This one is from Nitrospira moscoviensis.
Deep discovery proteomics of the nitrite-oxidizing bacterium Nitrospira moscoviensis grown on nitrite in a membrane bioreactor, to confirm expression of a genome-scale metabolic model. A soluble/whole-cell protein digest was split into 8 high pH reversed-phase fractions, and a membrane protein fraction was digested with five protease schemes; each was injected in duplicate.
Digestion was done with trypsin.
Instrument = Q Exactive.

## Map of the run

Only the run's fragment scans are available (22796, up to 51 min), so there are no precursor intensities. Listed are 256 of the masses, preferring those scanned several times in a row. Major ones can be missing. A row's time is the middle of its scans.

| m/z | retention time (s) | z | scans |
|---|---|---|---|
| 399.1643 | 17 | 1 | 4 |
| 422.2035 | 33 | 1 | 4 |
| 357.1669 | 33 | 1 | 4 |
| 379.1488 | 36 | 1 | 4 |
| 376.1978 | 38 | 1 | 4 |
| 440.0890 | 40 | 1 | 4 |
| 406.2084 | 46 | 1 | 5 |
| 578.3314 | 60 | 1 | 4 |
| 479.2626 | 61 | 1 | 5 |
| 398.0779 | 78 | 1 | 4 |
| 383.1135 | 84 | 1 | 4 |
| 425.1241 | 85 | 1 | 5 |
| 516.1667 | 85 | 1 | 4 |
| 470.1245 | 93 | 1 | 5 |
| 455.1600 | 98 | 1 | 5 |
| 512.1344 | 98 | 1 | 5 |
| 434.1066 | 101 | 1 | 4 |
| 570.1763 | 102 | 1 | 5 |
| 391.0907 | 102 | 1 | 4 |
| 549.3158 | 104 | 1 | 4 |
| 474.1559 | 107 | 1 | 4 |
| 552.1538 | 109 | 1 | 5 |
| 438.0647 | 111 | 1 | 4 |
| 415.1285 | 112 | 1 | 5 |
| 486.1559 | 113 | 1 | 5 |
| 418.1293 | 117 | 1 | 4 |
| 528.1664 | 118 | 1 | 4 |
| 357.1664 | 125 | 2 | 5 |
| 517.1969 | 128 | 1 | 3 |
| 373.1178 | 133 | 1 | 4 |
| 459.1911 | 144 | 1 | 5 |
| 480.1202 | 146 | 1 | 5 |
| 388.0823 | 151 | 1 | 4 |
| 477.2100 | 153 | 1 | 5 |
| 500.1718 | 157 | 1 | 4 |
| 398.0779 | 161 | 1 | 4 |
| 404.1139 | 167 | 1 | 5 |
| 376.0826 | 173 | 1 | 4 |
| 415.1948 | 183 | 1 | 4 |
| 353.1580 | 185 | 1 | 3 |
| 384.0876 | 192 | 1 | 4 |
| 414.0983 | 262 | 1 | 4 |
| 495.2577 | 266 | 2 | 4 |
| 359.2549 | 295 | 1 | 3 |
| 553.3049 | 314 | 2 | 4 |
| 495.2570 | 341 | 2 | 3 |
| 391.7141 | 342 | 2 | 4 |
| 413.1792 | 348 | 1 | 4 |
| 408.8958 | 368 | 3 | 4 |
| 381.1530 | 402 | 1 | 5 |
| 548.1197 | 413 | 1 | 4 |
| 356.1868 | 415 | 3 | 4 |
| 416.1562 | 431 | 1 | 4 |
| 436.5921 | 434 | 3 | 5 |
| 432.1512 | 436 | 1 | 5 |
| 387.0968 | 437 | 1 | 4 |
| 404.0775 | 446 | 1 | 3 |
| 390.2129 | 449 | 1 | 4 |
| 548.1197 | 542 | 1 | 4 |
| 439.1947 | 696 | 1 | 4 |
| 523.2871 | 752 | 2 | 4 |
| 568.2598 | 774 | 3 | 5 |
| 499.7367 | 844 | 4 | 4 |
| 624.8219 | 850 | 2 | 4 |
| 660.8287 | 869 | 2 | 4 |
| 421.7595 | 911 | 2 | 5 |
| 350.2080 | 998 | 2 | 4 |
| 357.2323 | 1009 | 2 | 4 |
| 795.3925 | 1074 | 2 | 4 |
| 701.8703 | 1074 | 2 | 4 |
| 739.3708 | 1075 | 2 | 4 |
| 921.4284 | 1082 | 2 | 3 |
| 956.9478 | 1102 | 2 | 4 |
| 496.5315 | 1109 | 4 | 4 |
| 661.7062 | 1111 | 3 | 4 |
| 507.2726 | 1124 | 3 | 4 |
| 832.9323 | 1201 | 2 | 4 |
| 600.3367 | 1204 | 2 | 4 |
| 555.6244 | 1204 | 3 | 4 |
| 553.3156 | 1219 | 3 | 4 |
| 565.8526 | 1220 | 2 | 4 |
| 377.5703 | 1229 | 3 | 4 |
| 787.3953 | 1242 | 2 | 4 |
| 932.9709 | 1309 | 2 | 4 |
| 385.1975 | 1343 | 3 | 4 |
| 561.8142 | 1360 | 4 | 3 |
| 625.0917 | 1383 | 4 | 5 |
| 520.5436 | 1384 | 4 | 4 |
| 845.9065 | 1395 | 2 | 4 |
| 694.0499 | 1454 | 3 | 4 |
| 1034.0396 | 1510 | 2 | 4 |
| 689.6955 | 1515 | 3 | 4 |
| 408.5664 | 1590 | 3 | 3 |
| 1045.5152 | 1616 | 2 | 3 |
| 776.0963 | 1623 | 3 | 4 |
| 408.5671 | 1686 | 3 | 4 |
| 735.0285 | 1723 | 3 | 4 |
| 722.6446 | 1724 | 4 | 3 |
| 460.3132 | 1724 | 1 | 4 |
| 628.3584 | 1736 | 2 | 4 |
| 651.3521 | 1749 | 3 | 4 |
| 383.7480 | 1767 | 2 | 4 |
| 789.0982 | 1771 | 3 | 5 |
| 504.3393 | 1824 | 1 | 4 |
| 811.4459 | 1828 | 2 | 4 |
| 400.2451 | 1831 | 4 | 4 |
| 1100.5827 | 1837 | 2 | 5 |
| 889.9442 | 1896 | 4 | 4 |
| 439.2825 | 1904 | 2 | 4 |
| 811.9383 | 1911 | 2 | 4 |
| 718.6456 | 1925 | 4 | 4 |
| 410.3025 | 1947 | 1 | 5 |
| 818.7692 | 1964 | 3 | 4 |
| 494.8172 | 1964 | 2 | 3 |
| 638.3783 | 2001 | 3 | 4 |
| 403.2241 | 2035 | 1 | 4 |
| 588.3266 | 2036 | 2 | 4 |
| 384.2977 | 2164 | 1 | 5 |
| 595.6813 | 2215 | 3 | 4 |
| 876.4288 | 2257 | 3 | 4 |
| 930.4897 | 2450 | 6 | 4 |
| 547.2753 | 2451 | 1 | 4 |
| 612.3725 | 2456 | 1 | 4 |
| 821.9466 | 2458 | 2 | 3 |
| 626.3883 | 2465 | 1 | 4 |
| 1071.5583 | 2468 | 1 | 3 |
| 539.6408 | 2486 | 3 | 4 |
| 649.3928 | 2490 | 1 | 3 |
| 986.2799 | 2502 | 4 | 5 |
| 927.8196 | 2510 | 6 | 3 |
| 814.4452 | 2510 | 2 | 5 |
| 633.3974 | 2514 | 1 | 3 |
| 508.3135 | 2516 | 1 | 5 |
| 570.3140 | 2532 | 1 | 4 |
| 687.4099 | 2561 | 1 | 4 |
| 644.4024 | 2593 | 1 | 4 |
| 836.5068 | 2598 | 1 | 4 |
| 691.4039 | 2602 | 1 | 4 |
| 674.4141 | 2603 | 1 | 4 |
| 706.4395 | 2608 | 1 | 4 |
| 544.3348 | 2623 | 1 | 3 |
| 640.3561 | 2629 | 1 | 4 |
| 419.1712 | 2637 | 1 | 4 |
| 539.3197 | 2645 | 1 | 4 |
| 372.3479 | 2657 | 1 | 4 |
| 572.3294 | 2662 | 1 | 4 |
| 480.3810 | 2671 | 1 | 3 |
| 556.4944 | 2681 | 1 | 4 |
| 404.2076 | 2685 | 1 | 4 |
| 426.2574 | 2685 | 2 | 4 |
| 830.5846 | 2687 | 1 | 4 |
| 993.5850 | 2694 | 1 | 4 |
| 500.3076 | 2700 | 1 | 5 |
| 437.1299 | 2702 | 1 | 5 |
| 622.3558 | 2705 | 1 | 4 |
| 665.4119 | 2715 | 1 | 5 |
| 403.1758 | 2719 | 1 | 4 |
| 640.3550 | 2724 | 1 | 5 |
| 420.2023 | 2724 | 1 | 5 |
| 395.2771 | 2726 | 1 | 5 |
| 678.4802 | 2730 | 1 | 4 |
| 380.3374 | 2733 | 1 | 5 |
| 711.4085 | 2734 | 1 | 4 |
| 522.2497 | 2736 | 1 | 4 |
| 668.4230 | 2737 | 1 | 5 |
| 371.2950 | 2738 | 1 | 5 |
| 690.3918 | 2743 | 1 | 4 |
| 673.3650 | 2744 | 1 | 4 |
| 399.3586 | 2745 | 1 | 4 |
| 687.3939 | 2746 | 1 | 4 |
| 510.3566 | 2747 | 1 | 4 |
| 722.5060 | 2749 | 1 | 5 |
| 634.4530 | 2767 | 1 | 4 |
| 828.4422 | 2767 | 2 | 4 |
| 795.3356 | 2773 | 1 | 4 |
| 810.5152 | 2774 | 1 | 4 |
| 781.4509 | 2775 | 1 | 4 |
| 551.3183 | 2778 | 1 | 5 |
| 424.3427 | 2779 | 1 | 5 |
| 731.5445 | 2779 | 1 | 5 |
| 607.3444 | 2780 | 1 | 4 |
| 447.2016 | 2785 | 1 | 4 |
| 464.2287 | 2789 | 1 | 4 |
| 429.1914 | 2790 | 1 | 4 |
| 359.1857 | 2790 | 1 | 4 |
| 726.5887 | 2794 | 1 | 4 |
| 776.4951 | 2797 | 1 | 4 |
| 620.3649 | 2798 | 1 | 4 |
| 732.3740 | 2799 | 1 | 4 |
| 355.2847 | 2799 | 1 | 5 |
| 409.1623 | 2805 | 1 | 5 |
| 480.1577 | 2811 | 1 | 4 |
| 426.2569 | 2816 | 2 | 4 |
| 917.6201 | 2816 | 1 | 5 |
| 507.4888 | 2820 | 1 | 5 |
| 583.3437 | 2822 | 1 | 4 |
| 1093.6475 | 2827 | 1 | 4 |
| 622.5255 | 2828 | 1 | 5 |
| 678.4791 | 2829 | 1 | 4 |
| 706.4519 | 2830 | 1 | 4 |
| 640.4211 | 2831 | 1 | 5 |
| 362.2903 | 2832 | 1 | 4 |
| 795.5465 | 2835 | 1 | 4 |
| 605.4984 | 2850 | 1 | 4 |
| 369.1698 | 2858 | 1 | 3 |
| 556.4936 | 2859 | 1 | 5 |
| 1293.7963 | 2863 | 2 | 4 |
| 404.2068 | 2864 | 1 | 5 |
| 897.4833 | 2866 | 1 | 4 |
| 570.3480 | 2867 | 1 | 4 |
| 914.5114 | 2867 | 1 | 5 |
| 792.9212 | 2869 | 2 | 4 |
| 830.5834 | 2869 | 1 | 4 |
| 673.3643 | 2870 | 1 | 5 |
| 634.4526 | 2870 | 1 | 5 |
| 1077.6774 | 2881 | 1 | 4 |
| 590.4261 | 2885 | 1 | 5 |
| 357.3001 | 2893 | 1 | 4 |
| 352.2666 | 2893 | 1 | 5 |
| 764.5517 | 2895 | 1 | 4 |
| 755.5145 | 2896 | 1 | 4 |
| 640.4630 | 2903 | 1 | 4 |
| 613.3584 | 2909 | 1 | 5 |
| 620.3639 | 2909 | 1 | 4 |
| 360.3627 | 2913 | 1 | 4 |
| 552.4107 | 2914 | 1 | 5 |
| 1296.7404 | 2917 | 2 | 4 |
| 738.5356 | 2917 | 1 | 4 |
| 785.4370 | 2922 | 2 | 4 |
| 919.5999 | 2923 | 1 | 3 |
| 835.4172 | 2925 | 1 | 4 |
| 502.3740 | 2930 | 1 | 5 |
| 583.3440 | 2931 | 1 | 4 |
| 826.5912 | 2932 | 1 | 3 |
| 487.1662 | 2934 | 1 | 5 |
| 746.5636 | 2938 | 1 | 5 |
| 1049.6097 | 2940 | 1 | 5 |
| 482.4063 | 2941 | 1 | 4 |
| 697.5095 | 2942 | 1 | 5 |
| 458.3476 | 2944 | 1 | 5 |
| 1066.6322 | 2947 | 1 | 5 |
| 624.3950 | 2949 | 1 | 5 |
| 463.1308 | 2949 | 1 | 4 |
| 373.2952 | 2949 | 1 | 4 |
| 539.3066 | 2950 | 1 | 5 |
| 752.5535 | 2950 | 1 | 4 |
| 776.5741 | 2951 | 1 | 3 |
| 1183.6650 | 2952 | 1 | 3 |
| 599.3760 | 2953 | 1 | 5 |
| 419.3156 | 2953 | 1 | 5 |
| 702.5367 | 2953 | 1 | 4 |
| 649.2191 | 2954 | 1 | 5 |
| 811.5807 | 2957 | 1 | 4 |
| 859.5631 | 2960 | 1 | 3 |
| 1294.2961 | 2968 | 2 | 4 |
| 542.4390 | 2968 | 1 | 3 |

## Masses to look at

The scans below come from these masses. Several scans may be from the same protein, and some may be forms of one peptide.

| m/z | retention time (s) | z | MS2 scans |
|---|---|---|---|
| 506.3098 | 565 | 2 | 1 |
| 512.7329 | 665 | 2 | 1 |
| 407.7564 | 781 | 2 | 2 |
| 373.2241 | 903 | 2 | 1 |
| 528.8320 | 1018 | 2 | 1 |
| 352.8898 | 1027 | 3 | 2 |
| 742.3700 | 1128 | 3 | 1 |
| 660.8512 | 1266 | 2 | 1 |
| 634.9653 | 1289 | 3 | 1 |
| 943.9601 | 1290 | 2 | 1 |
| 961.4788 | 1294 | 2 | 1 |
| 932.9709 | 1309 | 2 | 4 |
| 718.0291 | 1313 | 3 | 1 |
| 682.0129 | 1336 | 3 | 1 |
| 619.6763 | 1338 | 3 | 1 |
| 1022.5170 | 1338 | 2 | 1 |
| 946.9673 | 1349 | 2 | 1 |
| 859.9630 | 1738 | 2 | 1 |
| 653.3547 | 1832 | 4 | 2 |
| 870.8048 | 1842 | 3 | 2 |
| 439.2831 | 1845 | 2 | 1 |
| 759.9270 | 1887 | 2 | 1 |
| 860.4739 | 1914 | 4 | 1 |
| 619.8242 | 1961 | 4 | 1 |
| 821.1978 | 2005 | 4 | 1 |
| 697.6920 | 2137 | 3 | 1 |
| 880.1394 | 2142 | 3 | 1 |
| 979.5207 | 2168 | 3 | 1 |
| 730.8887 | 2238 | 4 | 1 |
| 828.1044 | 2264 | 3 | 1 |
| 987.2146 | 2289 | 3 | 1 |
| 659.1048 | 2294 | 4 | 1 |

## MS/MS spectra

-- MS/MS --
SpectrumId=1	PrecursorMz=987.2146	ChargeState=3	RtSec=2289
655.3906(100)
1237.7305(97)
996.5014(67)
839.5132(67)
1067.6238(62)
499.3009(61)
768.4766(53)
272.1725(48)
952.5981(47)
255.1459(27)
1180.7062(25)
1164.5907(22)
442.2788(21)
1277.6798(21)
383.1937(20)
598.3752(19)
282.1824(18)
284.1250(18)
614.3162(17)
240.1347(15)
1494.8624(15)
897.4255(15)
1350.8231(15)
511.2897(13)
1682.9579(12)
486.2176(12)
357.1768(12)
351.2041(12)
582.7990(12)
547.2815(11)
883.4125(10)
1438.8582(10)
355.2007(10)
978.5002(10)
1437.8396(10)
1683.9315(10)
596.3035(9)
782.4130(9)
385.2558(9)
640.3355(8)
Likeliest peptide: LGADEKPADVPAISTGSLGLDIALGVGGLPR
Confidence: 99%
Lower-ranked matches: none close
Peak annotations:
655.3906	y7
1237.7305	y13
996.5014	b10
839.5132	y9
1067.6238	y11
499.3009	y5
768.4766	y8
272.1725	y2
952.5981	y10
255.1459	y2-NH3
1180.7062	y12
1164.5907	b12
442.2788	y4
1277.6798	b13
383.1937	b8-NH3(2+)
598.3752	y6
282.1824	internal-PAI
284.1250	internal-PAD
614.3162	b6
1494.8624	y16
897.4255	b9
1350.8231	y14
1682.9579	y18
486.2176	b5
357.1768	b4
582.7990	b12(2+)
547.2815	b11(2+)
355.2007	internal-EKP
978.5002	b10-H2O
1437.8396	y15
596.3035	b6-H2O
782.4130	b8
385.2558	y3

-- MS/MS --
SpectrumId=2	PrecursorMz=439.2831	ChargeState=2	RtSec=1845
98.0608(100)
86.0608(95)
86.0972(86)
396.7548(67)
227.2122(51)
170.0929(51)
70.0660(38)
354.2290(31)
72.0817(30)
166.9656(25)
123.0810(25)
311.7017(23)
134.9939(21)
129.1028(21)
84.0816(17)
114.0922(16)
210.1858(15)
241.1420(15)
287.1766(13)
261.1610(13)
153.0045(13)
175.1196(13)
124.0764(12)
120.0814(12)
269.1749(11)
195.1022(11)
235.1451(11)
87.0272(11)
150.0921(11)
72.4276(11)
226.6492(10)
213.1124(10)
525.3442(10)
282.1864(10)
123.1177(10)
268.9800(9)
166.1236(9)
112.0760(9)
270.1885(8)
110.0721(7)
Likeliest peptide: unknown

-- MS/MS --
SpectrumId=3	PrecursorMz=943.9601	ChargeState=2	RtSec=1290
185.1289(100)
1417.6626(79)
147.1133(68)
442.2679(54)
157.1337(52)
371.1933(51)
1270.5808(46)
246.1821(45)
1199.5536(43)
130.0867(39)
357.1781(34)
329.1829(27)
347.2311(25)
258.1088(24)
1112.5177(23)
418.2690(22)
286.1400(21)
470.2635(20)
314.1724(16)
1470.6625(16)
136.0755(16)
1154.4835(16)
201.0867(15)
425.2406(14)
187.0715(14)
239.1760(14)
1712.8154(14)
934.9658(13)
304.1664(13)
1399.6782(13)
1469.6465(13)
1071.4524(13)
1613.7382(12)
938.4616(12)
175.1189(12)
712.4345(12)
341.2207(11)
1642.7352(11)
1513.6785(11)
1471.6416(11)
Likeliest peptide: LAEGVFASSSGGPGTEATVK and a sodium ion in place of a proton (+21.982 Da), position not fixed by the fragments
Confidence: 90%
Lower-ranked matches: none close
Peak annotations:
185.1289	b2
1417.6626	y15
147.1133	y1
442.2679	a5
157.1337	a2
371.1933	b4
1270.5808	y14
246.1821	y2
1199.5536	y13
130.0867	y1-NH3
357.1781	internal-AEGV
347.2311	y3
258.1088	internal-AEG
1112.5177	y12
418.2690	y4
286.1400	internal-EGV
470.2635	b5
314.1724	b3
1470.6625	b16 iso1
201.0867	internal-AE
187.0715	internal-EG
934.9658	prec-H2O(2+)
304.1664	internal-GVF
1469.6465	b16
938.4616	y10

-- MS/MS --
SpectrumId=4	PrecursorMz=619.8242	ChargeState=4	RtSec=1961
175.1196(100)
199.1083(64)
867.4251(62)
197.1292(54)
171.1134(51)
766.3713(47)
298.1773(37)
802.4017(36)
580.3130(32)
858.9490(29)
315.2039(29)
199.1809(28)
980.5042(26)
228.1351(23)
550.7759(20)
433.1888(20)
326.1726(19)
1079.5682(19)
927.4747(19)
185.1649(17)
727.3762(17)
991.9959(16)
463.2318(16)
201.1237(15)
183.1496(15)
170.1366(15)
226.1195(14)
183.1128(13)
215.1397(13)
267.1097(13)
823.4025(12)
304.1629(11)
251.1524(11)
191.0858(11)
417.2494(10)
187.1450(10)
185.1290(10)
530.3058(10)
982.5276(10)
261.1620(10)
Likeliest peptide: unassigned

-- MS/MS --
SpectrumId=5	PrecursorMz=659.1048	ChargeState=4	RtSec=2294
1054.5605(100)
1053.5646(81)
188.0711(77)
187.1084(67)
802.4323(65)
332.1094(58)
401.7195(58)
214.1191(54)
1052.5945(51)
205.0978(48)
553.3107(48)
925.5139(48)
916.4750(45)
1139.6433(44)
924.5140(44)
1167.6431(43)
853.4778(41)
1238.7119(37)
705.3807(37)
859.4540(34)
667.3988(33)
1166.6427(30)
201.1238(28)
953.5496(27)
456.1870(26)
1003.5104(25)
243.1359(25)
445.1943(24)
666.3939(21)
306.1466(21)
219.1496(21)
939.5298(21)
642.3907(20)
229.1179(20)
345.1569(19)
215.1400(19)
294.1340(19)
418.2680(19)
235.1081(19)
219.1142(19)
Likeliest peptide: SVIEALRLAEGVFASSSGGPGTEATVK
Confidence: 90%
Lower-ranked matches: none close
Peak annotations:
187.1084	b2
802.4323	y8
401.7195	y8(2+)
916.4750	y10
1139.6433	b11
1238.7119	b12
705.3807	y7
859.4540	y9
201.1238	y4-NH3(2+)
1003.5104	y11
306.1466	internal-FAS
418.2680	y4

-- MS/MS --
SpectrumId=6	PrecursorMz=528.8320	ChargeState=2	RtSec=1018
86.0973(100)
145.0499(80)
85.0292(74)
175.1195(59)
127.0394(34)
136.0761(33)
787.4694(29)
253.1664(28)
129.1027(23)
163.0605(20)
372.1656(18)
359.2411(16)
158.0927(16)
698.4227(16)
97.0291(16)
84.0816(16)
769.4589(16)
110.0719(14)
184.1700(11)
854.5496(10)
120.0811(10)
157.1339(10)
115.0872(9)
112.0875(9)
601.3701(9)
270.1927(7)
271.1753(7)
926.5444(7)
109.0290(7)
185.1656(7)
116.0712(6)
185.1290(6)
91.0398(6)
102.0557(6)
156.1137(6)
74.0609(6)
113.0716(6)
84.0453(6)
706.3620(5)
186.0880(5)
Likeliest peptide: IRSVIEALR
Confidence: 99%
Lower-ranked matches: none close
Peak annotations:
86.0973	L/I immonium
175.1195	y1
787.4694	y7
253.1664	b2-NH3
359.2411	y3
158.0927	y1-NH3
698.4227	b6
769.4589	b7
157.1339	internal-AL-CO
112.0875	R-NH3 immonium
601.3701	y5
270.1927	b2
271.1753	y2-NH3
926.5444	y8-NH3
185.1290	internal-AL
102.0557	E immonium
84.0453	E-H2O immonium

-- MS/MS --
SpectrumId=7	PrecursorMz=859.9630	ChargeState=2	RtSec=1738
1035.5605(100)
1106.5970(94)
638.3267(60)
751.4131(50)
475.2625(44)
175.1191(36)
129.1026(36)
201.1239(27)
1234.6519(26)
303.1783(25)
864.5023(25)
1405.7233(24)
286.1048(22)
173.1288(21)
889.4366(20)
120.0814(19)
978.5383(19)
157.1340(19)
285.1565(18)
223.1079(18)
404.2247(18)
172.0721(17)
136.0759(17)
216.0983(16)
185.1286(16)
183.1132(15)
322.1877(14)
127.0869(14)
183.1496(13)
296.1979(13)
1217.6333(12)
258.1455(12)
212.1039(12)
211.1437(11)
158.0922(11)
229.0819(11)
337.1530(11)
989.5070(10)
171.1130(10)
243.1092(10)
Likeliest peptide: LSLGNQAGNLLYATGAR
Confidence: 99%
Lower-ranked matches: none close
Peak annotations:
1035.5605	y10
1106.5970	y11
638.3267	y6
751.4131	y7
475.2625	y5
175.1191	y1
201.1239	b2
1234.6519	y12
303.1783	y3
864.5023	y8
1405.7233	y14
173.1288	a2
978.5383	y9
285.1565	internal-LGN
404.2247	y4
172.0721	internal-GN
136.0759	Y immonium
183.1132	b2-H2O
296.1979	b3-H2O
1217.6333	y12-NH3
258.1455	internal-SLG
158.0922	y1-NH3
171.1130	internal-LG
243.1092	internal-NQ

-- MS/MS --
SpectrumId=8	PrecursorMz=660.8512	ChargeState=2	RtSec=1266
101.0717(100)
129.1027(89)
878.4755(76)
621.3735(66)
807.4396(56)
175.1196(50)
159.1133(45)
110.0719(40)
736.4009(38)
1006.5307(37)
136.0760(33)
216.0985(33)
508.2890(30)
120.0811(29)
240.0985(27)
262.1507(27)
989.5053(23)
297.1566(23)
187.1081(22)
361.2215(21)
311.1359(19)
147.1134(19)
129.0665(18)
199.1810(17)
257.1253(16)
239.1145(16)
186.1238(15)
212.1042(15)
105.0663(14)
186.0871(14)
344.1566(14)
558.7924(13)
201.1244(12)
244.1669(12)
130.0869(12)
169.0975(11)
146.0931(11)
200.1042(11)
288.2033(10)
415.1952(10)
Likeliest peptide: VSQQAADLFVSR
Confidence: 99%
Lower-ranked matches: none close
Peak annotations:
101.0717	Q immonium
878.4755	y8
621.3735	y5
807.4396	y7
175.1196	y1
159.1133	a2
736.4009	y6
1006.5307	y9
216.0985	internal-SQ
508.2890	y4
120.0811	F immonium
262.1507	y2
989.5053	y9-NH3
297.1566	b3-H2O
187.1081	b2
361.2215	y3
257.1253	internal-QQ
344.1566	internal-SQQ
558.7924	y10-H2O(2+)
169.0975	b2-H2O
200.1042	internal-QA
415.1952	internal-SQQA

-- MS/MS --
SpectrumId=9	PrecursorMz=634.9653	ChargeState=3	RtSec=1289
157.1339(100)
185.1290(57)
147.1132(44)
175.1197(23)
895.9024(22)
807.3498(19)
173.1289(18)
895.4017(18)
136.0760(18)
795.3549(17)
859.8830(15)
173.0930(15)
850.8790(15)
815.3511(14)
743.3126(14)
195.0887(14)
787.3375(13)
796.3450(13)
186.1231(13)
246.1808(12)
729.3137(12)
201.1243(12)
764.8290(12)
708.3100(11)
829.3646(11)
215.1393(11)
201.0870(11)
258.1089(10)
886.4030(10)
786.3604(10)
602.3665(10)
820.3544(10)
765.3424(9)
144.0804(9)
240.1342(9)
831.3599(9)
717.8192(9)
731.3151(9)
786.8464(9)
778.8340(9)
Likeliest peptide: LAEGVFASSSGGPGTEATVK, carrying a calcium ion in place of two protons (+37.947 Da) at an undetermined site
Confidence: 40%
Lower-ranked matches: other (60%)
Peak annotations:
157.1339	a2
185.1290	b2
147.1132	y1
895.9024	y19(2+) iso1
895.4017	y19(2+)
795.3549	y17(2+)
859.8830	y18(2+)
173.0930	internal-AT
850.8790	y18-H2O(2+)
246.1808	y2
201.1243	y4-NH3(2+)
708.3100	y15-H2O(2+)
201.0870	internal-AE
258.1089	internal-AEG
886.4030	y19-H2O(2+)
786.3604	y17-H2O(2+)
786.8464	y17-NH3(2+)

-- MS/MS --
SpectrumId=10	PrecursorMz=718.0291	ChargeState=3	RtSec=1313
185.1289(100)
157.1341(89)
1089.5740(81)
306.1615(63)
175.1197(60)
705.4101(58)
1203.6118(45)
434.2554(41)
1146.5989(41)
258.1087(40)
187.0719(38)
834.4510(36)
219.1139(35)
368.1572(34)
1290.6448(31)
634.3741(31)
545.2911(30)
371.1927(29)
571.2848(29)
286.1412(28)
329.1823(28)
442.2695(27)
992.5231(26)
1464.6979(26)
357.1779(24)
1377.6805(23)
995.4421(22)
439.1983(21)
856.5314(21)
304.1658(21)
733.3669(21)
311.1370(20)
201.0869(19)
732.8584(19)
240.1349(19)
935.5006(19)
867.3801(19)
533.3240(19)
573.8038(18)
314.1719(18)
Relative to scan 3, the neutral mass is about 265.16 Da heavier. Recurring here: that scan's b2, b3 and b4. Shifted by that mass: that scan's y10 to 1203.6118 (y12 here), y12 to 1377.6805 (y14 here).
Likeliest peptide: LAEGVFASSSGGPGTEATVKMR
Confidence: 99%
Lower-ranked matches: none close
Peak annotations:
185.1289	b2
157.1341	a2
1089.5740	y10
306.1615	y2
175.1197	y1
705.4101	y6
1203.6118	y12
434.2554	y3
1146.5989	y11
258.1087	internal-AEG
187.0719	internal-EG
834.4510	y7
219.1139	internal-FA
1290.6448	y13
634.3741	y5
545.2911	y10(2+)
371.1927	b4
286.1412	internal-EGV
992.5231	y9
357.1779	internal-AEGV
1377.6805	y14
304.1658	internal-GVF
201.0869	internal-AE
732.8584	y15(2+)
935.5006	y8
533.3240	y4
573.8038	y11(2+)
314.1719	b3

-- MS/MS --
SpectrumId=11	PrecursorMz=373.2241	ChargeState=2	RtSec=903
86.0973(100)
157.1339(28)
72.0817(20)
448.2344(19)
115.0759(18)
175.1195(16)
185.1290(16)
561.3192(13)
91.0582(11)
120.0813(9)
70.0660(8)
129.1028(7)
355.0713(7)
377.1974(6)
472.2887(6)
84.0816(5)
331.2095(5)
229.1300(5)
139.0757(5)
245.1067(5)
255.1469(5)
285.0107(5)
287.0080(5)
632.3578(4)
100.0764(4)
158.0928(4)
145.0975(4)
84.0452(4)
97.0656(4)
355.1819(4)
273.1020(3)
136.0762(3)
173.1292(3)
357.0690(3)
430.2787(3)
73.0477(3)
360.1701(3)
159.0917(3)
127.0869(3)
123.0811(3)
Likeliest peptide: LAIAMAR
Confidence: 99%
Lower-ranked matches: none close
Peak annotations:
86.0973	L/I immonium
157.1339	a2
448.2344	y4
175.1195	y1
185.1290	b2
561.3192	y5
377.1974	y3
229.1300	y2-NH3
632.3578	y6
158.0928	y1-NH3
360.1701	y3-NH3

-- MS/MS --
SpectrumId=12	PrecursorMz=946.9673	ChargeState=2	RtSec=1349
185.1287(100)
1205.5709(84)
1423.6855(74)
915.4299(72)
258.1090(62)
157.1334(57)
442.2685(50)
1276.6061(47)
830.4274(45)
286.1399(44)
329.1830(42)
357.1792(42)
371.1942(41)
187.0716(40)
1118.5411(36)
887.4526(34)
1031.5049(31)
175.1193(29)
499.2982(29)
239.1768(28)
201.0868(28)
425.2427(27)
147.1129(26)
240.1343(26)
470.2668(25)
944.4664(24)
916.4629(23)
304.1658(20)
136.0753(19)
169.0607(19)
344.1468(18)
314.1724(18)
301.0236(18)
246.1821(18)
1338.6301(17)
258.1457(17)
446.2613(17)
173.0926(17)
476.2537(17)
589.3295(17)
Relative to scan 3, the neutral mass is about 6.01 Da heavier. Recurring here: scan 3's b2, b3, b4, b5, y1 and y2. Moved by the same mass: that scan's y10 to 944.4664, y12 to 1118.5411, y13 to 1205.5709, y14 to 1276.6061, y15 to 1423.6855.
Likeliest peptide: LAEGVFASSSGGPGTEAT(fo)VK
Confidence: 85%
Lower-ranked matches: other (15%)
Peak annotations:
185.1287	b2
1205.5709	y13
1423.6855	y15
258.1090	internal-AEG
157.1334	a2
442.2685	a5
1276.6061	y14
830.4274	y8
286.1399	internal-EGV
357.1792	internal-AEGV
371.1942	b4
187.0716	internal-EG
1118.5411	y12
887.4526	y9
1031.5049	y11
201.0868	internal-AE
147.1129	y1
470.2668	b5
944.4664	y10
304.1658	internal-GVF
169.0607	internal-EG-H2O
314.1724	b3
246.1821	y2
446.2613	y4
173.0926	internal-AE-CO

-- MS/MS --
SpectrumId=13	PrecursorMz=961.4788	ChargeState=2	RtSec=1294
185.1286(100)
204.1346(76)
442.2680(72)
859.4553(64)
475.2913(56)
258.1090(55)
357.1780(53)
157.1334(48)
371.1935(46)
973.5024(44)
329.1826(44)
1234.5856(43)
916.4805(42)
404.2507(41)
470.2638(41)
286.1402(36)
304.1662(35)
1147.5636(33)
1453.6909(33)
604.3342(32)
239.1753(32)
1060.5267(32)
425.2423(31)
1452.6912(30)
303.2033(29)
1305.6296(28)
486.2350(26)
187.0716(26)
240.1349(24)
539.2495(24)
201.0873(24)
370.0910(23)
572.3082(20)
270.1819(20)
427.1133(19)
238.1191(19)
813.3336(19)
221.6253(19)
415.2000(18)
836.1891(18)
Likeliest peptide: unidentified

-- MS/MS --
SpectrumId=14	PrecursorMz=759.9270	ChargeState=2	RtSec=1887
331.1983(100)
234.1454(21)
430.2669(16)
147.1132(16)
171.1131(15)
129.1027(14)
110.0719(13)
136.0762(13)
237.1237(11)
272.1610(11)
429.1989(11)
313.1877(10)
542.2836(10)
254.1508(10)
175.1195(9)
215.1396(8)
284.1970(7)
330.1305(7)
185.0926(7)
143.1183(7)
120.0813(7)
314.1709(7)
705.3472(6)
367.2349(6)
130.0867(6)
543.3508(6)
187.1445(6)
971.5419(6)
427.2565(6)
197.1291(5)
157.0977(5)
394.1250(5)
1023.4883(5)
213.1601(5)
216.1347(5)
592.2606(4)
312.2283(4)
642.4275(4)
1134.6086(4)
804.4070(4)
Likeliest peptide: LGLTYDDVVLVPSK
Confidence: 99%
Lower-ranked matches: none close
Peak annotations:
331.1983	y3
234.1454	y2
430.2669	y4
147.1132	y1
171.1131	b2
129.1027	y1-H2O
136.0762	Y immonium
272.1610	internal-GLT
429.1989	internal-DDVV
313.1877	y3-H2O
254.1508	internal-GLT-H2O
215.1396	internal-LT
284.1970	b3
330.1305	internal-DDV
185.0926	internal-PS
143.1183	a2
314.1709	y3-NH3
367.2349	b4-H2O
130.0867	y1-NH3
543.3508	y5
187.1445	internal-LT-CO
971.5419	y9
427.2565	internal-DVVL
197.1291	internal-VP
157.0977	internal-PS-CO
394.1250	internal-YDD
213.1601	internal-VL
216.1347	y2-H2O
312.2283	internal-VVL
1134.6086	y10

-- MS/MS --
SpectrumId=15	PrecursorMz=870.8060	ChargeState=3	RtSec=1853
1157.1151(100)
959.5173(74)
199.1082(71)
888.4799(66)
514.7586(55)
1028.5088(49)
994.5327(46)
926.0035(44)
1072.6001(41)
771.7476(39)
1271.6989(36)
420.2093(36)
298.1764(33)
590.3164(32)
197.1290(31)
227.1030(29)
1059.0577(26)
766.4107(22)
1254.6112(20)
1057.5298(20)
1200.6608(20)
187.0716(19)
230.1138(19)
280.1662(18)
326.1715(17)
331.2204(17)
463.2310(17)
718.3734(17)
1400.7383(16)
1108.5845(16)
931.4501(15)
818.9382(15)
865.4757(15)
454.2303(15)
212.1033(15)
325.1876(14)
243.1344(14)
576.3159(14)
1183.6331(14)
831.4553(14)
Likeliest peptide: TPVPVEHLTSSVQVITGEYIERR
Confidence: 90%
Lower-ranked matches: none close
Peak annotations:
1157.1151	y20(2+)
199.1082	b2
994.5327	y17(2+)
926.0035	y16(2+)
771.7476	y20(3+)
298.1764	b3
1059.0577	y18(2+)
766.4107	y13-H2O(2+)
280.1662	b3-H2O
326.1715	internal-PVE
331.2204	y2
463.2310	internal-PVEH
1108.5845	y19(2+)
818.9382	y14(2+)
576.3159	internal-PVEHL

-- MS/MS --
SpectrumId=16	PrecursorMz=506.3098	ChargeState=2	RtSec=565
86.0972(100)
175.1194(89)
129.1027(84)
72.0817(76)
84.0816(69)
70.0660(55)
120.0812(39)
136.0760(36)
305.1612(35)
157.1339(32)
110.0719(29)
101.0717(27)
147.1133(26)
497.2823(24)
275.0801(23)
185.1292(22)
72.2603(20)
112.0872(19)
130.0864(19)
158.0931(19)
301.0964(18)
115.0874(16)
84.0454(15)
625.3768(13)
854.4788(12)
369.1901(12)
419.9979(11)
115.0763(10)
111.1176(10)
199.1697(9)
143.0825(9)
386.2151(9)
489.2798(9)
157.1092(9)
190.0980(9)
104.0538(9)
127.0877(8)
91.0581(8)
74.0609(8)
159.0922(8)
Likeliest peptide: none found

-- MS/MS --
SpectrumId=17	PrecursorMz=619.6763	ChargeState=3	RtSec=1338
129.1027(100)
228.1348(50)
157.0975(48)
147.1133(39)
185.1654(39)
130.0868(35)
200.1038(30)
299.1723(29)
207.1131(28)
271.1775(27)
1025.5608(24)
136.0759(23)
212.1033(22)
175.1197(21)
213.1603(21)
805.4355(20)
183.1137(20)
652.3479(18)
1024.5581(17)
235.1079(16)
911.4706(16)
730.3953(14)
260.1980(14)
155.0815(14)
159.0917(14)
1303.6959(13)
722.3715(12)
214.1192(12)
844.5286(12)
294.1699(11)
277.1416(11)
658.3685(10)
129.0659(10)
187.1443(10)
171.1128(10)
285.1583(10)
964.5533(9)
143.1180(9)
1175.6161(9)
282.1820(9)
Likeliest peptide: VGAAVGVGADTDERVSLLK
Confidence: 99%
Lower-ranked matches: none close
Peak annotations:
129.1027	a2
228.1348	b3
157.0975	b2
147.1133	y1
130.0868	y1-NH3
200.1038	internal-GAA
299.1723	b4
271.1775	a4
652.3479	y12(2+)
730.3953	y14(2+)
260.1980	y2
1303.6959	y12
214.1192	internal-GVG
844.5286	y7
129.0659	internal-GA
187.1443	y3(2+)
171.1128	internal-AV
285.1583	internal-GVGA
143.1180	internal-AV-CO

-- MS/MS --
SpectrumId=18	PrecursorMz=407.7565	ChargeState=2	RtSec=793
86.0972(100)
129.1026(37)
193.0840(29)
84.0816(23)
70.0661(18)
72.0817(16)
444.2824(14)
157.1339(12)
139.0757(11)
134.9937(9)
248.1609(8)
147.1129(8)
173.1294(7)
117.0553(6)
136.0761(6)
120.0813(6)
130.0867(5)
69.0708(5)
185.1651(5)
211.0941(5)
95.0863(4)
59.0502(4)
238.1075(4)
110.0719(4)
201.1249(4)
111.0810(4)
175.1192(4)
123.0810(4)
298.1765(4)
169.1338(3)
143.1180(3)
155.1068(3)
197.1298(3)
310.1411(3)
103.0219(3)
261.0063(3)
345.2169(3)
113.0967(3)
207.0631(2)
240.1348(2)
Likeliest peptide: ISGIPVTK
Confidence: 98%
Lower-ranked matches: none close
Peak annotations:
86.0972	L/I immonium
129.1026	y1-H2O
84.0816	K-NH3 immonium
70.0661	P immonium
72.0817	V immonium
444.2824	y4
248.1609	y2
147.1129	y1
173.1294	a2
130.0867	y1-NH3
201.1249	b2
298.1765	internal-PVT
169.1338	internal-PV-CO
197.1298	internal-PV
240.1348	b3-H2O

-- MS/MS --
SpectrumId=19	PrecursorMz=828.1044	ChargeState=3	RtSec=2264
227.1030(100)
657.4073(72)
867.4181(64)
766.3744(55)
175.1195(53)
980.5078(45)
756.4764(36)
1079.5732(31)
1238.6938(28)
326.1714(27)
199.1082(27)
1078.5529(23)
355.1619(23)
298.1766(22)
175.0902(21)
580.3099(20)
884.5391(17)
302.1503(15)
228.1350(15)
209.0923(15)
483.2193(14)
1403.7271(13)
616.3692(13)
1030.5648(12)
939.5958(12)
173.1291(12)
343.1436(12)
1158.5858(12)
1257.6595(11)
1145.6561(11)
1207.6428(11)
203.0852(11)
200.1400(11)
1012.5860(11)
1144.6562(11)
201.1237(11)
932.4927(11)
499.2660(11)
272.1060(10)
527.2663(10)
Likeliest peptide: (fo)-TPVPVEHLTSSVQVITGEYIER
Confidence: 35%
Lower-ranked matches: other (65%)
Peak annotations:
227.1030	b2
867.4181	y7
766.3744	y6
175.1195	y1
980.5078	y8
1079.5732	y9
326.1714	b3
199.1082	a2
298.1766	a3
580.3099	y4
228.1350	internal-VQ
209.0923	b2-H2O
1403.7271	b13
1158.5858	b11-H2O
1257.6595	b12-H2O
1207.6428	y10
200.1400	internal-VQ-CO

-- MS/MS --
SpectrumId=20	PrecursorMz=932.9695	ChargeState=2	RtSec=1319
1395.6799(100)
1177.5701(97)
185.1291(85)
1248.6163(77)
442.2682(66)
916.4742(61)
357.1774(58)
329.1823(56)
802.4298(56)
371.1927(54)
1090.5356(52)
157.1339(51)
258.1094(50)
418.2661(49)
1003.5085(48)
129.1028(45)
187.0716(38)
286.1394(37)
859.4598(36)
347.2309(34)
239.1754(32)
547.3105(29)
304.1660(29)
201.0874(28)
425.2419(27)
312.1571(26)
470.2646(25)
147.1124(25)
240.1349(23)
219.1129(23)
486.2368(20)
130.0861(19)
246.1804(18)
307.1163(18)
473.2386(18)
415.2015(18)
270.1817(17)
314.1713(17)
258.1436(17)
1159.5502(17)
Relative to scan 3, this peptide measures about 21.98 Da lighter. Shared peaks include scan 3's b2, b3, b4, b5, y1, y2, y3 and y4. Shifted by that mass: scan 3's y10 to 916.4742, y12 to 1090.5356, y13 to 1177.5701, y14 to 1248.6163, y15 to 1395.6799.
Likeliest peptide: LAEGVFASSSGGPGTEATVK
Confidence: 99%
Lower-ranked matches: none close
Peak annotations:
1395.6799	y15
1177.5701	y13
185.1291	b2
1248.6163	y14
442.2682	a5
916.4742	y10
357.1774	internal-AEGV
802.4298	y8
371.1927	b4
1090.5356	y12
157.1339	a2
258.1094	internal-AEG
418.2661	y4
1003.5085	y11
129.1028	y1-H2O
187.0716	internal-EG
286.1394	internal-EGV
859.4598	y9
347.2309	y3
547.3105	y5
304.1660	internal-GVF
201.0874	internal-AE
470.2646	b5
147.1124	y1
219.1129	internal-FA
130.0861	y1-NH3
246.1804	y2
314.1713	b3
1159.5502	y13-H2O

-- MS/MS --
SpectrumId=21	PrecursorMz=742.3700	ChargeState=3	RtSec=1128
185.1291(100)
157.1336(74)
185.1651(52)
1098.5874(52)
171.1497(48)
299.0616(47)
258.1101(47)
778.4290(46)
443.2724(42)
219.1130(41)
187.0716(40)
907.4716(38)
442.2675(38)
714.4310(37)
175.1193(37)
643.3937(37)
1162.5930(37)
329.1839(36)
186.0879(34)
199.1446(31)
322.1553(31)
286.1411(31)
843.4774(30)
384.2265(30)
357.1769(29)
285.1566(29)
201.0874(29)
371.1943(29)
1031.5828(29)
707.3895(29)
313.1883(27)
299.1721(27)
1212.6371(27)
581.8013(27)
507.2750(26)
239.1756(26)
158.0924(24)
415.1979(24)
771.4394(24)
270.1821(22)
Likeliest peptide: LAEGVFASSSGGPGTEATVK(cam)M(ox)R
Confidence: 40%
Lower-ranked matches: other (60%)
Peak annotations:
185.1291	b2
157.1336	a2
1098.5874	y10-CH4SO
258.1101	internal-AEG
778.4290	y6
443.2724	y3-CH4SO
907.4716	y7
714.4310	y6-CH4SO
175.1193	y1
643.3937	y5-CH4SO
1162.5930	y10
322.1553	y2
286.1411	internal-EGV
843.4774	y7-CH4SO
357.1769	internal-AEGV
371.1943	b4
707.3895	y5
1212.6371	y12-CH4SO
581.8013	y10(2+)
507.2750	y3
158.0924	y1-NH3

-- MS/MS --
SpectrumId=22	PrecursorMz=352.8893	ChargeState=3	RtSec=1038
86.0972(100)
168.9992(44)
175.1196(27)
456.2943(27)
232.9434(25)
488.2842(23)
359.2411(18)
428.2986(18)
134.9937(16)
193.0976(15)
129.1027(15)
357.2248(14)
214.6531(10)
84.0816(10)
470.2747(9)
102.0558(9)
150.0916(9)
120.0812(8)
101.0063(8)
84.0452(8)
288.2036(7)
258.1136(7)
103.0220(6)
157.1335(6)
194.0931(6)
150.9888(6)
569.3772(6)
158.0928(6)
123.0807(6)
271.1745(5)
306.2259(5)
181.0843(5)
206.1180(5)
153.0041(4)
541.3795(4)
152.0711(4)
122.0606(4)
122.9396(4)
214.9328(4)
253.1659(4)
Likeliest peptide: IRSVIEALR
Confidence: 99%
Lower-ranked matches: none close
Peak annotations:
86.0972	L/I immonium
175.1196	y1
456.2943	b4
488.2842	y4
359.2411	y3
428.2986	a4
357.2248	b3
470.2747	y4-H2O
102.0558	E immonium
84.0452	E-H2O immonium
288.2036	y2
569.3772	b5
158.0928	y1-NH3
271.1745	y2-NH3
541.3795	a5
253.1659	b2-NH3

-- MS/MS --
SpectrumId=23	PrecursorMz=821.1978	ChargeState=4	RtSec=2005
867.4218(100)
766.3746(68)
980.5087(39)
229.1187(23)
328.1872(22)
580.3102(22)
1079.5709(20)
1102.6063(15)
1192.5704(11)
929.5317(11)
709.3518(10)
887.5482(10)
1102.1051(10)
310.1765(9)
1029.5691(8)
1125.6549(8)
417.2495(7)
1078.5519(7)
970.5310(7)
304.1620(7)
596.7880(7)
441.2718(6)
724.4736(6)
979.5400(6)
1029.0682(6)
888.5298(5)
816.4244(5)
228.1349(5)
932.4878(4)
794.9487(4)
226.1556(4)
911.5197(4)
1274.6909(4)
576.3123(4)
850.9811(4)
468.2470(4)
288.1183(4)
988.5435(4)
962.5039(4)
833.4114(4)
Likeliest peptide: EVVISATKTPVPVEHLTSSVQVITGEYIER
Confidence: 99%
Lower-ranked matches: none close
Peak annotations:
867.4218	y7
766.3746	y6
980.5087	y8
229.1187	b2
328.1872	b3
580.3102	y4
1079.5709	y9
1102.6063	b21(2+) iso1
929.5317	b9
709.3518	y5
1102.1051	b21(2+)
310.1765	b3-H2O
1029.5691	b20-NH3(2+)
1125.6549	b11
417.2495	y3
304.1620	y2
441.2718	b4
979.5400	b19-H2O(2+)
1029.0682	b20-H2O(2+)
228.1349	internal-VQ
911.5197	b9-H2O
576.3123	internal-PVEHL
850.9811	b16(2+)
288.1183	internal-TGE
988.5435	b19(2+)
962.5039	y8-H2O

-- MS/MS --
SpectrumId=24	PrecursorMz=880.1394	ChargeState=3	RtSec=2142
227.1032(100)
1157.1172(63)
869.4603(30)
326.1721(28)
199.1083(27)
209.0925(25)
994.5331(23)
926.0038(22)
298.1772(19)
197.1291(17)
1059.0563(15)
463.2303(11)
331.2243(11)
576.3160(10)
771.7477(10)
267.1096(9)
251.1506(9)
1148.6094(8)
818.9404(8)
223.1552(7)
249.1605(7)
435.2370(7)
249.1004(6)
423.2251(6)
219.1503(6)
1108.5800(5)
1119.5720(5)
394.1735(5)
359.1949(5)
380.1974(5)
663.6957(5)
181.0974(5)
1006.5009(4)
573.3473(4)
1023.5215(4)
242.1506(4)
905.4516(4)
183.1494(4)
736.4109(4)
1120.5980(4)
Against scan 15, this peptide measures about 28.00 Da heavier. Shared peaks include scan 15's y2, y14(2+), y16(2+), y17(2+), y18(2+), y19(2+), y20(2+) and y20(3+). Shifted by that mass: scan 15's b2 to 227.1032, b3 to 326.1721.
Likeliest peptide: (fo)-TPVPVEHLTSSVQVITGEYIERR
Confidence: 90%
Lower-ranked matches: none close
Peak annotations:
227.1032	b2
1157.1172	y20(2+)
869.4603	y15(2+)
326.1721	b3
199.1083	a2
209.0925	b2-H2O
994.5331	y17(2+)
926.0038	y16(2+)
298.1772	a3
197.1291	internal-PV
1059.0563	y18(2+)
463.2303	internal-PVEH
331.2243	y2
576.3160	internal-PVEHL
771.7477	y20(3+)
267.1096	internal-EH
251.1506	internal-HL
1148.6094	y20-NH3(2+)
818.9404	y14(2+)
223.1552	internal-HL-CO
249.1004	internal-EH-H2O
423.2251	b4
1108.5800	y19(2+)
1119.5720	y9-NH3
1006.5009	y8-NH3
573.3473	y4
1023.5215	y8
905.4516	y7-NH3
736.4109	y5

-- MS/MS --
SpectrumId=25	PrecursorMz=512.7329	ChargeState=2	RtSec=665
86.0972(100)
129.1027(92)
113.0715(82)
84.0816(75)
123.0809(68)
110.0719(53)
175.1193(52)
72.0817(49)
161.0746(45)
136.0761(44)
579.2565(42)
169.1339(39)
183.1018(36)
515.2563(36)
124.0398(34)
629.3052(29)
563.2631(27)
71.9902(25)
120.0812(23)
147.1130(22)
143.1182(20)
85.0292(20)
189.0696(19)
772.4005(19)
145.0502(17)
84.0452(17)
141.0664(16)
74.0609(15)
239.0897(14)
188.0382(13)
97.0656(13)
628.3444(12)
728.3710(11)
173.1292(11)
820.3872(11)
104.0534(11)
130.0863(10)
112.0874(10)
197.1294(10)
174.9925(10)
Likeliest peptide: GMGSIGAM(ox)ER
Confidence: 85%
Lower-ranked matches: other (15%)
Peak annotations:
86.0972	L/I immonium
175.1193	y1
161.0746	a2
579.2565	y5
515.2563	y5-CH4SO
189.0696	b2
84.0452	E-H2O immonium
628.3444	y6-CH4SO
104.0534	M immonium
112.0874	R-NH3 immonium

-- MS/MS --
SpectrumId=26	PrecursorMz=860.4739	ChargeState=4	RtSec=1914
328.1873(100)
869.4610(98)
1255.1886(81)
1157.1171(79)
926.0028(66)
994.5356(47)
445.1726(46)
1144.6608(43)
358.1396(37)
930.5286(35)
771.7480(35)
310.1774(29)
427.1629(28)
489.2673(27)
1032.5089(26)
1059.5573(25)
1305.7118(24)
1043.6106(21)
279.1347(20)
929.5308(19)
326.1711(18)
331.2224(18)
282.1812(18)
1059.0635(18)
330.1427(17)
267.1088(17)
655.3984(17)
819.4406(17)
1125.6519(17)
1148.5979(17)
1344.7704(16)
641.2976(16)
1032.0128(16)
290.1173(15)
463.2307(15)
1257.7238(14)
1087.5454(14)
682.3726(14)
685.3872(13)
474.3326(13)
Likeliest peptide: EVVISATKTPVPVEHLTSSVQVITGEYIERR isolated at M+1
Confidence: 90%
Lower-ranked matches: none close
Peak annotations:
328.1873	b3
869.4610	y15(2+)
1255.1886	y22(2+)
1157.1171	y20(2+)
926.0028	y16(2+)
994.5356	y17(2+)
930.5286	b9 iso1
771.7480	y20(3+)
310.1774	b3-H2O
1059.5573	y18(2+) iso1
1305.7118	y23(2+)
929.5308	b9
326.1711	internal-PVE
331.2224	y2
1059.0635	y18(2+)
267.1088	internal-EH
1125.6519	b11
1148.5979	y20-NH3(2+)
463.2307	internal-PVEH
682.3726	y11(2+)

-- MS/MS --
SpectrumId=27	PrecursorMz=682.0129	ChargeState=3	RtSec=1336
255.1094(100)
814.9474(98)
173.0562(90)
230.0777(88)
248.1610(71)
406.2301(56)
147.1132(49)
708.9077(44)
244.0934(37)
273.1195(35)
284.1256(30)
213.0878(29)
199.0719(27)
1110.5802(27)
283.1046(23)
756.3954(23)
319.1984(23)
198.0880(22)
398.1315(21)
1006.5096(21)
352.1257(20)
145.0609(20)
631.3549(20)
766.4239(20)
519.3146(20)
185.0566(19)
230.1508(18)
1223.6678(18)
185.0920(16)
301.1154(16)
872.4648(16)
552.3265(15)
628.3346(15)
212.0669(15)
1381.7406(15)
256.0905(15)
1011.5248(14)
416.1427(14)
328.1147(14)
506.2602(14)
Likeliest peptide: GDGADPDAIETREVVISATK
Confidence: 99%
Lower-ranked matches: none close
Peak annotations:
814.9474	y15(2+)
173.0562	b2
230.0777	b3
248.1610	y2
406.2301	y4
147.1132	y1
708.9077	y13(2+)
244.0934	internal-DGA
273.1195	a4
284.1256	internal-ADP
213.0878	internal-DP
283.1046	b4-H2O
319.1984	y3
398.1315	b5-H2O
145.0609	a2
766.4239	y14(2+)
519.3146	y5
230.1508	y2-H2O
185.0920	internal-DP-CO
301.1154	b4
872.4648	y16(2+)
552.3265	y10(2+)
212.0669	b3-H2O
416.1427	b5
328.1147	internal-DPD

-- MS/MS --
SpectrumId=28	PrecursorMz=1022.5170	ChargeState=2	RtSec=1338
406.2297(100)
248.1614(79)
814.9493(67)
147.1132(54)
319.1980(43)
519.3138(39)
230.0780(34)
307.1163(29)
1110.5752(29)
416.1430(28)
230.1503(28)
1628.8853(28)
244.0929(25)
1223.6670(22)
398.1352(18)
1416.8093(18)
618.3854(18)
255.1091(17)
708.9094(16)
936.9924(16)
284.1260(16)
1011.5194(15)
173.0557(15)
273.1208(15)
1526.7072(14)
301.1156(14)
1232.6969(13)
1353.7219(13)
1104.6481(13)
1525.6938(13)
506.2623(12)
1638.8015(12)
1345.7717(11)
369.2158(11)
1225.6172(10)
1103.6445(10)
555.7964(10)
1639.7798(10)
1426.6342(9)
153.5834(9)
The same neutral mass as scan 27, in a different charge state and at about the same time. The peaks in common include that scan's b5, y1, y2, y3, y4, y5, y13(2+) and y15(2+).
Likeliest peptide: GDGADPDAIETREVVISATK
Confidence: 99%
Lower-ranked matches: none close
Peak annotations:
406.2297	y4
248.1614	y2
814.9493	y15(2+)
147.1132	y1
319.1980	y3
519.3138	y5
230.0780	b3
416.1430	b5
230.1503	y2-H2O
1628.8853	y15
244.0929	internal-DGA
398.1352	b5-H2O
1416.8093	y13
618.3854	y6
708.9094	y13(2+)
284.1260	internal-ADP
173.0557	b2
273.1208	a4
301.1156	b4
1232.6969	y11
1104.6481	y10 iso1
1638.8015	b16
1345.7717	y12
1103.6445	y10
1426.6342	b14

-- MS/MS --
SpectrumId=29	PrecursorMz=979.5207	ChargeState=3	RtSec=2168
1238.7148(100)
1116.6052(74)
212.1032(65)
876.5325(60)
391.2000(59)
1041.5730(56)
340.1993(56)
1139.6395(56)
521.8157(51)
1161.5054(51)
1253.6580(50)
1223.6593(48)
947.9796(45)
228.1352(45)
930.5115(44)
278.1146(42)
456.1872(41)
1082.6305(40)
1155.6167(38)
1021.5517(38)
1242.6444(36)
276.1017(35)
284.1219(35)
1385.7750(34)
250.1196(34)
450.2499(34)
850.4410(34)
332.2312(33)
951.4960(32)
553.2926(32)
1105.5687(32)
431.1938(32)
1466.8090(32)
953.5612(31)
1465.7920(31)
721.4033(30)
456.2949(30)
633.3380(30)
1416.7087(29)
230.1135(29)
Relative to scan 5, this peptide measures about 303.15 Da heavier. The peaks in common include that scan's b11 and b12. Shifted by that mass, divided by the ion's charge: scan 5's y4 to 721.4033 (y6 here), y8 to 1105.5687 (y10 here), y8(2+) to 553.2926 (y10(2+) here).
Likeliest peptide: SVIEALRLAEGVFASSSGGPGTEATVKM(ox)R
Confidence: 90%
Lower-ranked matches: none close
Peak annotations:
1238.7148	b12
212.1032	internal-GGP
1041.5730	y10-CH4SO
1139.6395	b11
1082.6305	b10
1155.6167	y12-CH4SO
1242.6444	y13-CH4SO
1385.7750	b13
450.2499	y3
850.4410	y7
951.4960	y8
553.2926	y10(2+)
1105.5687	y10
953.5612	b9
721.4033	y6
633.3380	y5-NH3
1416.7087	y28-NH3(2+)

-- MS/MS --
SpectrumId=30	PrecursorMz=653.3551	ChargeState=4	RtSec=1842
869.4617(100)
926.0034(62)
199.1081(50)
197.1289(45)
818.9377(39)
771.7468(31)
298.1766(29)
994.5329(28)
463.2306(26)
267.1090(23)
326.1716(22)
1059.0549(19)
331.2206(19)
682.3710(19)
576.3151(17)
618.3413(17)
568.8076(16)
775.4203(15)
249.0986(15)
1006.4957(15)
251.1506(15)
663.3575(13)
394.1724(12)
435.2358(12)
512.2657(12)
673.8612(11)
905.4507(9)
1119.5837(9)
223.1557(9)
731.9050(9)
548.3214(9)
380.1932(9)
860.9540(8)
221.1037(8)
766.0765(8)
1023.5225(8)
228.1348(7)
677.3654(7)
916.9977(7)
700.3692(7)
The same neutral mass as scan 15, in a different charge state and at about the same time. The peaks in common include scan 15's b2, b3, y2, y14(2+), y16(2+), y17(2+), y18(2+) and y20(3+).
Likeliest peptide: TPVPVEHLTSSVQVITGEYIERR
Confidence: 99%
Lower-ranked matches: none close
Peak annotations:
869.4617	y15(2+)
926.0034	y16(2+)
199.1081	b2
197.1289	internal-PV
818.9377	y14(2+)
771.7468	y20(3+)
298.1766	b3
994.5329	y17(2+)
463.2306	internal-PVEH
267.1090	internal-EH
326.1716	internal-PVE
1059.0549	y18(2+)
331.2206	y2
682.3710	y11(2+)
576.3151	internal-PVEHL
618.3413	y10(2+)
568.8076	y9(2+)
775.4203	y13(2+)
249.0986	internal-EH-H2O
1006.4957	y8-NH3
251.1506	internal-HL
663.3575	y17(3+)
512.2657	y8(2+)
673.8612	y11-NH3(2+)
905.4507	y7-NH3
1119.5837	y9-NH3
223.1557	internal-HL-CO
731.9050	y12(2+)
380.1932	internal-EHL
860.9540	y15-NH3(2+)
1023.5225	y8
228.1348	internal-VQ
677.3654	internal-PVEHLT
916.9977	y16-H2O(2+)

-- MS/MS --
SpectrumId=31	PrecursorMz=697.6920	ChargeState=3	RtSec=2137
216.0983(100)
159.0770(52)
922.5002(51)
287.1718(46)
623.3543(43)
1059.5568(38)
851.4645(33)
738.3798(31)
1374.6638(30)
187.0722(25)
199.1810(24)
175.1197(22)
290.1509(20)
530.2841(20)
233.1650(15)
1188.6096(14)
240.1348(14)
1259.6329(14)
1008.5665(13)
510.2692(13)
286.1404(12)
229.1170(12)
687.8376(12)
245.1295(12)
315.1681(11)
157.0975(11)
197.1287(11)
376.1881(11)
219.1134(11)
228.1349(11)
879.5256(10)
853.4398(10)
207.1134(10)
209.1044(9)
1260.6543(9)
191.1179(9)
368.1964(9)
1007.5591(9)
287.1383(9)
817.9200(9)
Likeliest peptide: TGGVAAFIDAEHALDLTYAR
Confidence: 99%
Lower-ranked matches: none close
Peak annotations:
216.0983	b3
159.0770	b2
922.5002	y8
287.1718	a4
623.3543	y5
1059.5568	y9
851.4645	y7
738.3798	y6
1374.6638	y12
187.0722	internal-DA
175.1197	y1
290.1509	internal-AAF
530.2841	y9(2+)
1188.6096	y10
1259.6329	y11
510.2692	y4
229.1170	internal-ID
687.8376	y12(2+)
315.1681	b4
157.0975	internal-GV
376.1881	internal-FID
219.1134	internal-AF
228.1349	internal-GVA
853.4398	y15(2+)
209.1044	internal-HA
191.1179	internal-AF-CO
368.1964	b5-H2O
817.9200	y14(2+)

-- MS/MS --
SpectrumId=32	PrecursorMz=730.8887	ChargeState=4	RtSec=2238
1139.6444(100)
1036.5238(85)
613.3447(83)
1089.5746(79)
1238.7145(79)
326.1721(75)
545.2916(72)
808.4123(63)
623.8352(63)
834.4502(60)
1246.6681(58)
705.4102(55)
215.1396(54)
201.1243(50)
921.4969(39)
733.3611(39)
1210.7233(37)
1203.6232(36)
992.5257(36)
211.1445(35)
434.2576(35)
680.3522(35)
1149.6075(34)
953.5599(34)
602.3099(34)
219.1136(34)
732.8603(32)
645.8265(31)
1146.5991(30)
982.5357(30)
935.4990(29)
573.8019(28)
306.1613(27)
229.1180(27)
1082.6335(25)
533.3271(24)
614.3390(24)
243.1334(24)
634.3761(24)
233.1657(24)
Compared with scan 29, the neutral mass is about 16.01 Da lighter. Recurring here: that scan's b10, b11 and b12. Moved by the same mass, divided by the ion's charge: that scan's y8 to 935.4990, y10 to 1089.5746, y10(2+) to 545.2916.
Likeliest peptide: SVIEALRLAEGVFASSSGGPGTEATVKMR
Confidence: 99%
Lower-ranked matches: none close
Peak annotations:
1139.6444	b11
613.3447	b6
1089.5746	y10
1238.7145	b12
545.2916	y10(2+)
834.4502	y7
1246.6681	y25(2+)
705.4102	y6
215.1396	internal-IE-CO
201.1243	internal-TV
733.3611	y15(2+) iso1
1210.7233	a12
1203.6232	y12
992.5257	y9
434.2576	y3
602.3099	y12(2+)
219.1136	internal-FA
732.8603	y15(2+)
645.8265	y13(2+)
1146.5991	y11
935.4990	y8
573.8019	y11(2+)
306.1613	y2
1082.6335	b10
533.3271	y4
243.1334	internal-IE
634.3761	y5

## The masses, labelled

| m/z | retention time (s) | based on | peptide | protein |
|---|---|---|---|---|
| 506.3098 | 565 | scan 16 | unknown | - |
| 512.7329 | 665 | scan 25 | GMGSIGAM(ox)ER | guaB |
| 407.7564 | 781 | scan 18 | ISGIPVTK | guaB |
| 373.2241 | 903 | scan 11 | LAIAMAR | guaB |
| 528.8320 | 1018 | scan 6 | IRSVIEALR | Putative Vitamin B12 transporter BtuB (A0A0K2GBC1) |
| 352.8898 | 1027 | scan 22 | IRSVIEALR | Putative Vitamin B12 transporter BtuB (A0A0K2GBC1) |
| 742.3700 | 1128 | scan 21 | LAEGVFASSSGGPGTEATVK(cam)M(ox)R (only a guess) | Putative Vitamin B12 transporter BtuB (A0A0K2GBC1), if the peptide is right |
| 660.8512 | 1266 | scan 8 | VSQQAADLFVSR | DUF4340 domain-containing protein (A0A0K2G9H5) |
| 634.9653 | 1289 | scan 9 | LAEGVFASSSGGPGTEATVK with a calcium ion in place of two protons (+37.947 Da) (unlocalised) (only a guess) | Putative Vitamin B12 transporter BtuB (A0A0K2GBC1), if the peptide is right |
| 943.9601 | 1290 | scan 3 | LAEGVFASSSGGPGTEATVK plus a sodium ion in place of a proton (+21.982 Da), site not determined | Putative Vitamin B12 transporter BtuB (A0A0K2GBC1) |
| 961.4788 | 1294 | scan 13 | unknown | - |
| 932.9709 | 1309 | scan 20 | LAEGVFASSSGGPGTEATVK | Putative Vitamin B12 transporter BtuB (A0A0K2GBC1) |
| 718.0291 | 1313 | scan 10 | LAEGVFASSSGGPGTEATVKMR | Putative Vitamin B12 transporter BtuB (A0A0K2GBC1) |
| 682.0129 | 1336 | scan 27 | GDGADPDAIETREVVISATK | Putative Vitamin B12 transporter BtuB (A0A0K2GBC1) |
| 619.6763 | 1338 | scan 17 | VGAAVGVGADTDERVSLLK | guaB |
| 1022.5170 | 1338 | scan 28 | GDGADPDAIETREVVISATK | Putative Vitamin B12 transporter BtuB (A0A0K2GBC1) |
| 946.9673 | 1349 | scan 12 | LAEGVFASSSGGPGTEAT(fo)VK | Putative Vitamin B12 transporter BtuB (A0A0K2GBC1) |
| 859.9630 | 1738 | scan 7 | LSLGNQAGNLLYATGAR | DUF4340 domain-containing protein (A0A0K2G9H5) |
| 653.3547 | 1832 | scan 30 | TPVPVEHLTSSVQVITGEYIERR | Putative Vitamin B12 transporter BtuB (A0A0K2GBC1) |
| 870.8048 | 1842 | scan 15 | TPVPVEHLTSSVQVITGEYIERR | Putative Vitamin B12 transporter BtuB (A0A0K2GBC1) |
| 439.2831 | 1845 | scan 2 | unknown | - |
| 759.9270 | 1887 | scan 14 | LGLTYDDVVLVPSK | guaB |
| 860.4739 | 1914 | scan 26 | EVVISATKTPVPVEHLTSSVQVITGEYIERR isolated at M+1 | Putative Vitamin B12 transporter BtuB (A0A0K2GBC1) |
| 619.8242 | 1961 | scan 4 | unknown | - |
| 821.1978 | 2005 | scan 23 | EVVISATKTPVPVEHLTSSVQVITGEYIER | Putative Vitamin B12 transporter BtuB (A0A0K2GBC1) |
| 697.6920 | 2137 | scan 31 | TGGVAAFIDAEHALDLTYAR | recA |
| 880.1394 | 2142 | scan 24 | (fo)-TPVPVEHLTSSVQVITGEYIERR | Putative Vitamin B12 transporter BtuB (A0A0K2GBC1) |
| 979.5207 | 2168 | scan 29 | SVIEALRLAEGVFASSSGGPGTEATVKM(ox)R | Putative Vitamin B12 transporter BtuB (A0A0K2GBC1) |
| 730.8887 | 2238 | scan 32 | SVIEALRLAEGVFASSSGGPGTEATVKMR | Putative Vitamin B12 transporter BtuB (A0A0K2GBC1) |
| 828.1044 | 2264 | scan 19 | (fo)-TPVPVEHLTSSVQVITGEYIER (only a guess) | Putative Vitamin B12 transporter BtuB (A0A0K2GBC1), if the peptide is right |
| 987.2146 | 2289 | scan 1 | LGADEKPADVPAISTGSLGLDIALGVGGLPR | recA |
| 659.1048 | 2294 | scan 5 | SVIEALRLAEGVFASSSGGPGTEATVK | Putative Vitamin B12 transporter BtuB (A0A0K2GBC1) |

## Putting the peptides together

- Scans 1 and 31: 2 peptides of Protein RecA (recA, A0A0K2GE94). These scans cover residues 30-60 and 88-107 of its 357 residues.
- Scans 3, 5, 6, 10, 12, 15, 20, 22, 23, 24, 26, 27, 28, 29, 30 and 32: 9 peptides of Putative Vitamin B12 transporter BtuB (NITMOv2_1830, A0A0K2GBC1). These scans cover residues 31-73 and 75-105 of its 674 residues. Scans 9, 19 and 21 may belong here too.
- Scans 7 and 8: 2 peptides of DUF4340 domain-containing protein (NITMOv2_1172, A0A0K2G9H5). These scans cover residues 357-368 and 410-426 of its 457 residues.
- Scans 11, 14, 17, 18 and 25: 5 peptides of Inosine-5'-monophosphate dehydrogenase (guaB, A0A0K2G9X3). These scans cover residues 8-21, 58-64, 119-126, 219-237 and 386-395 of its 488 residues.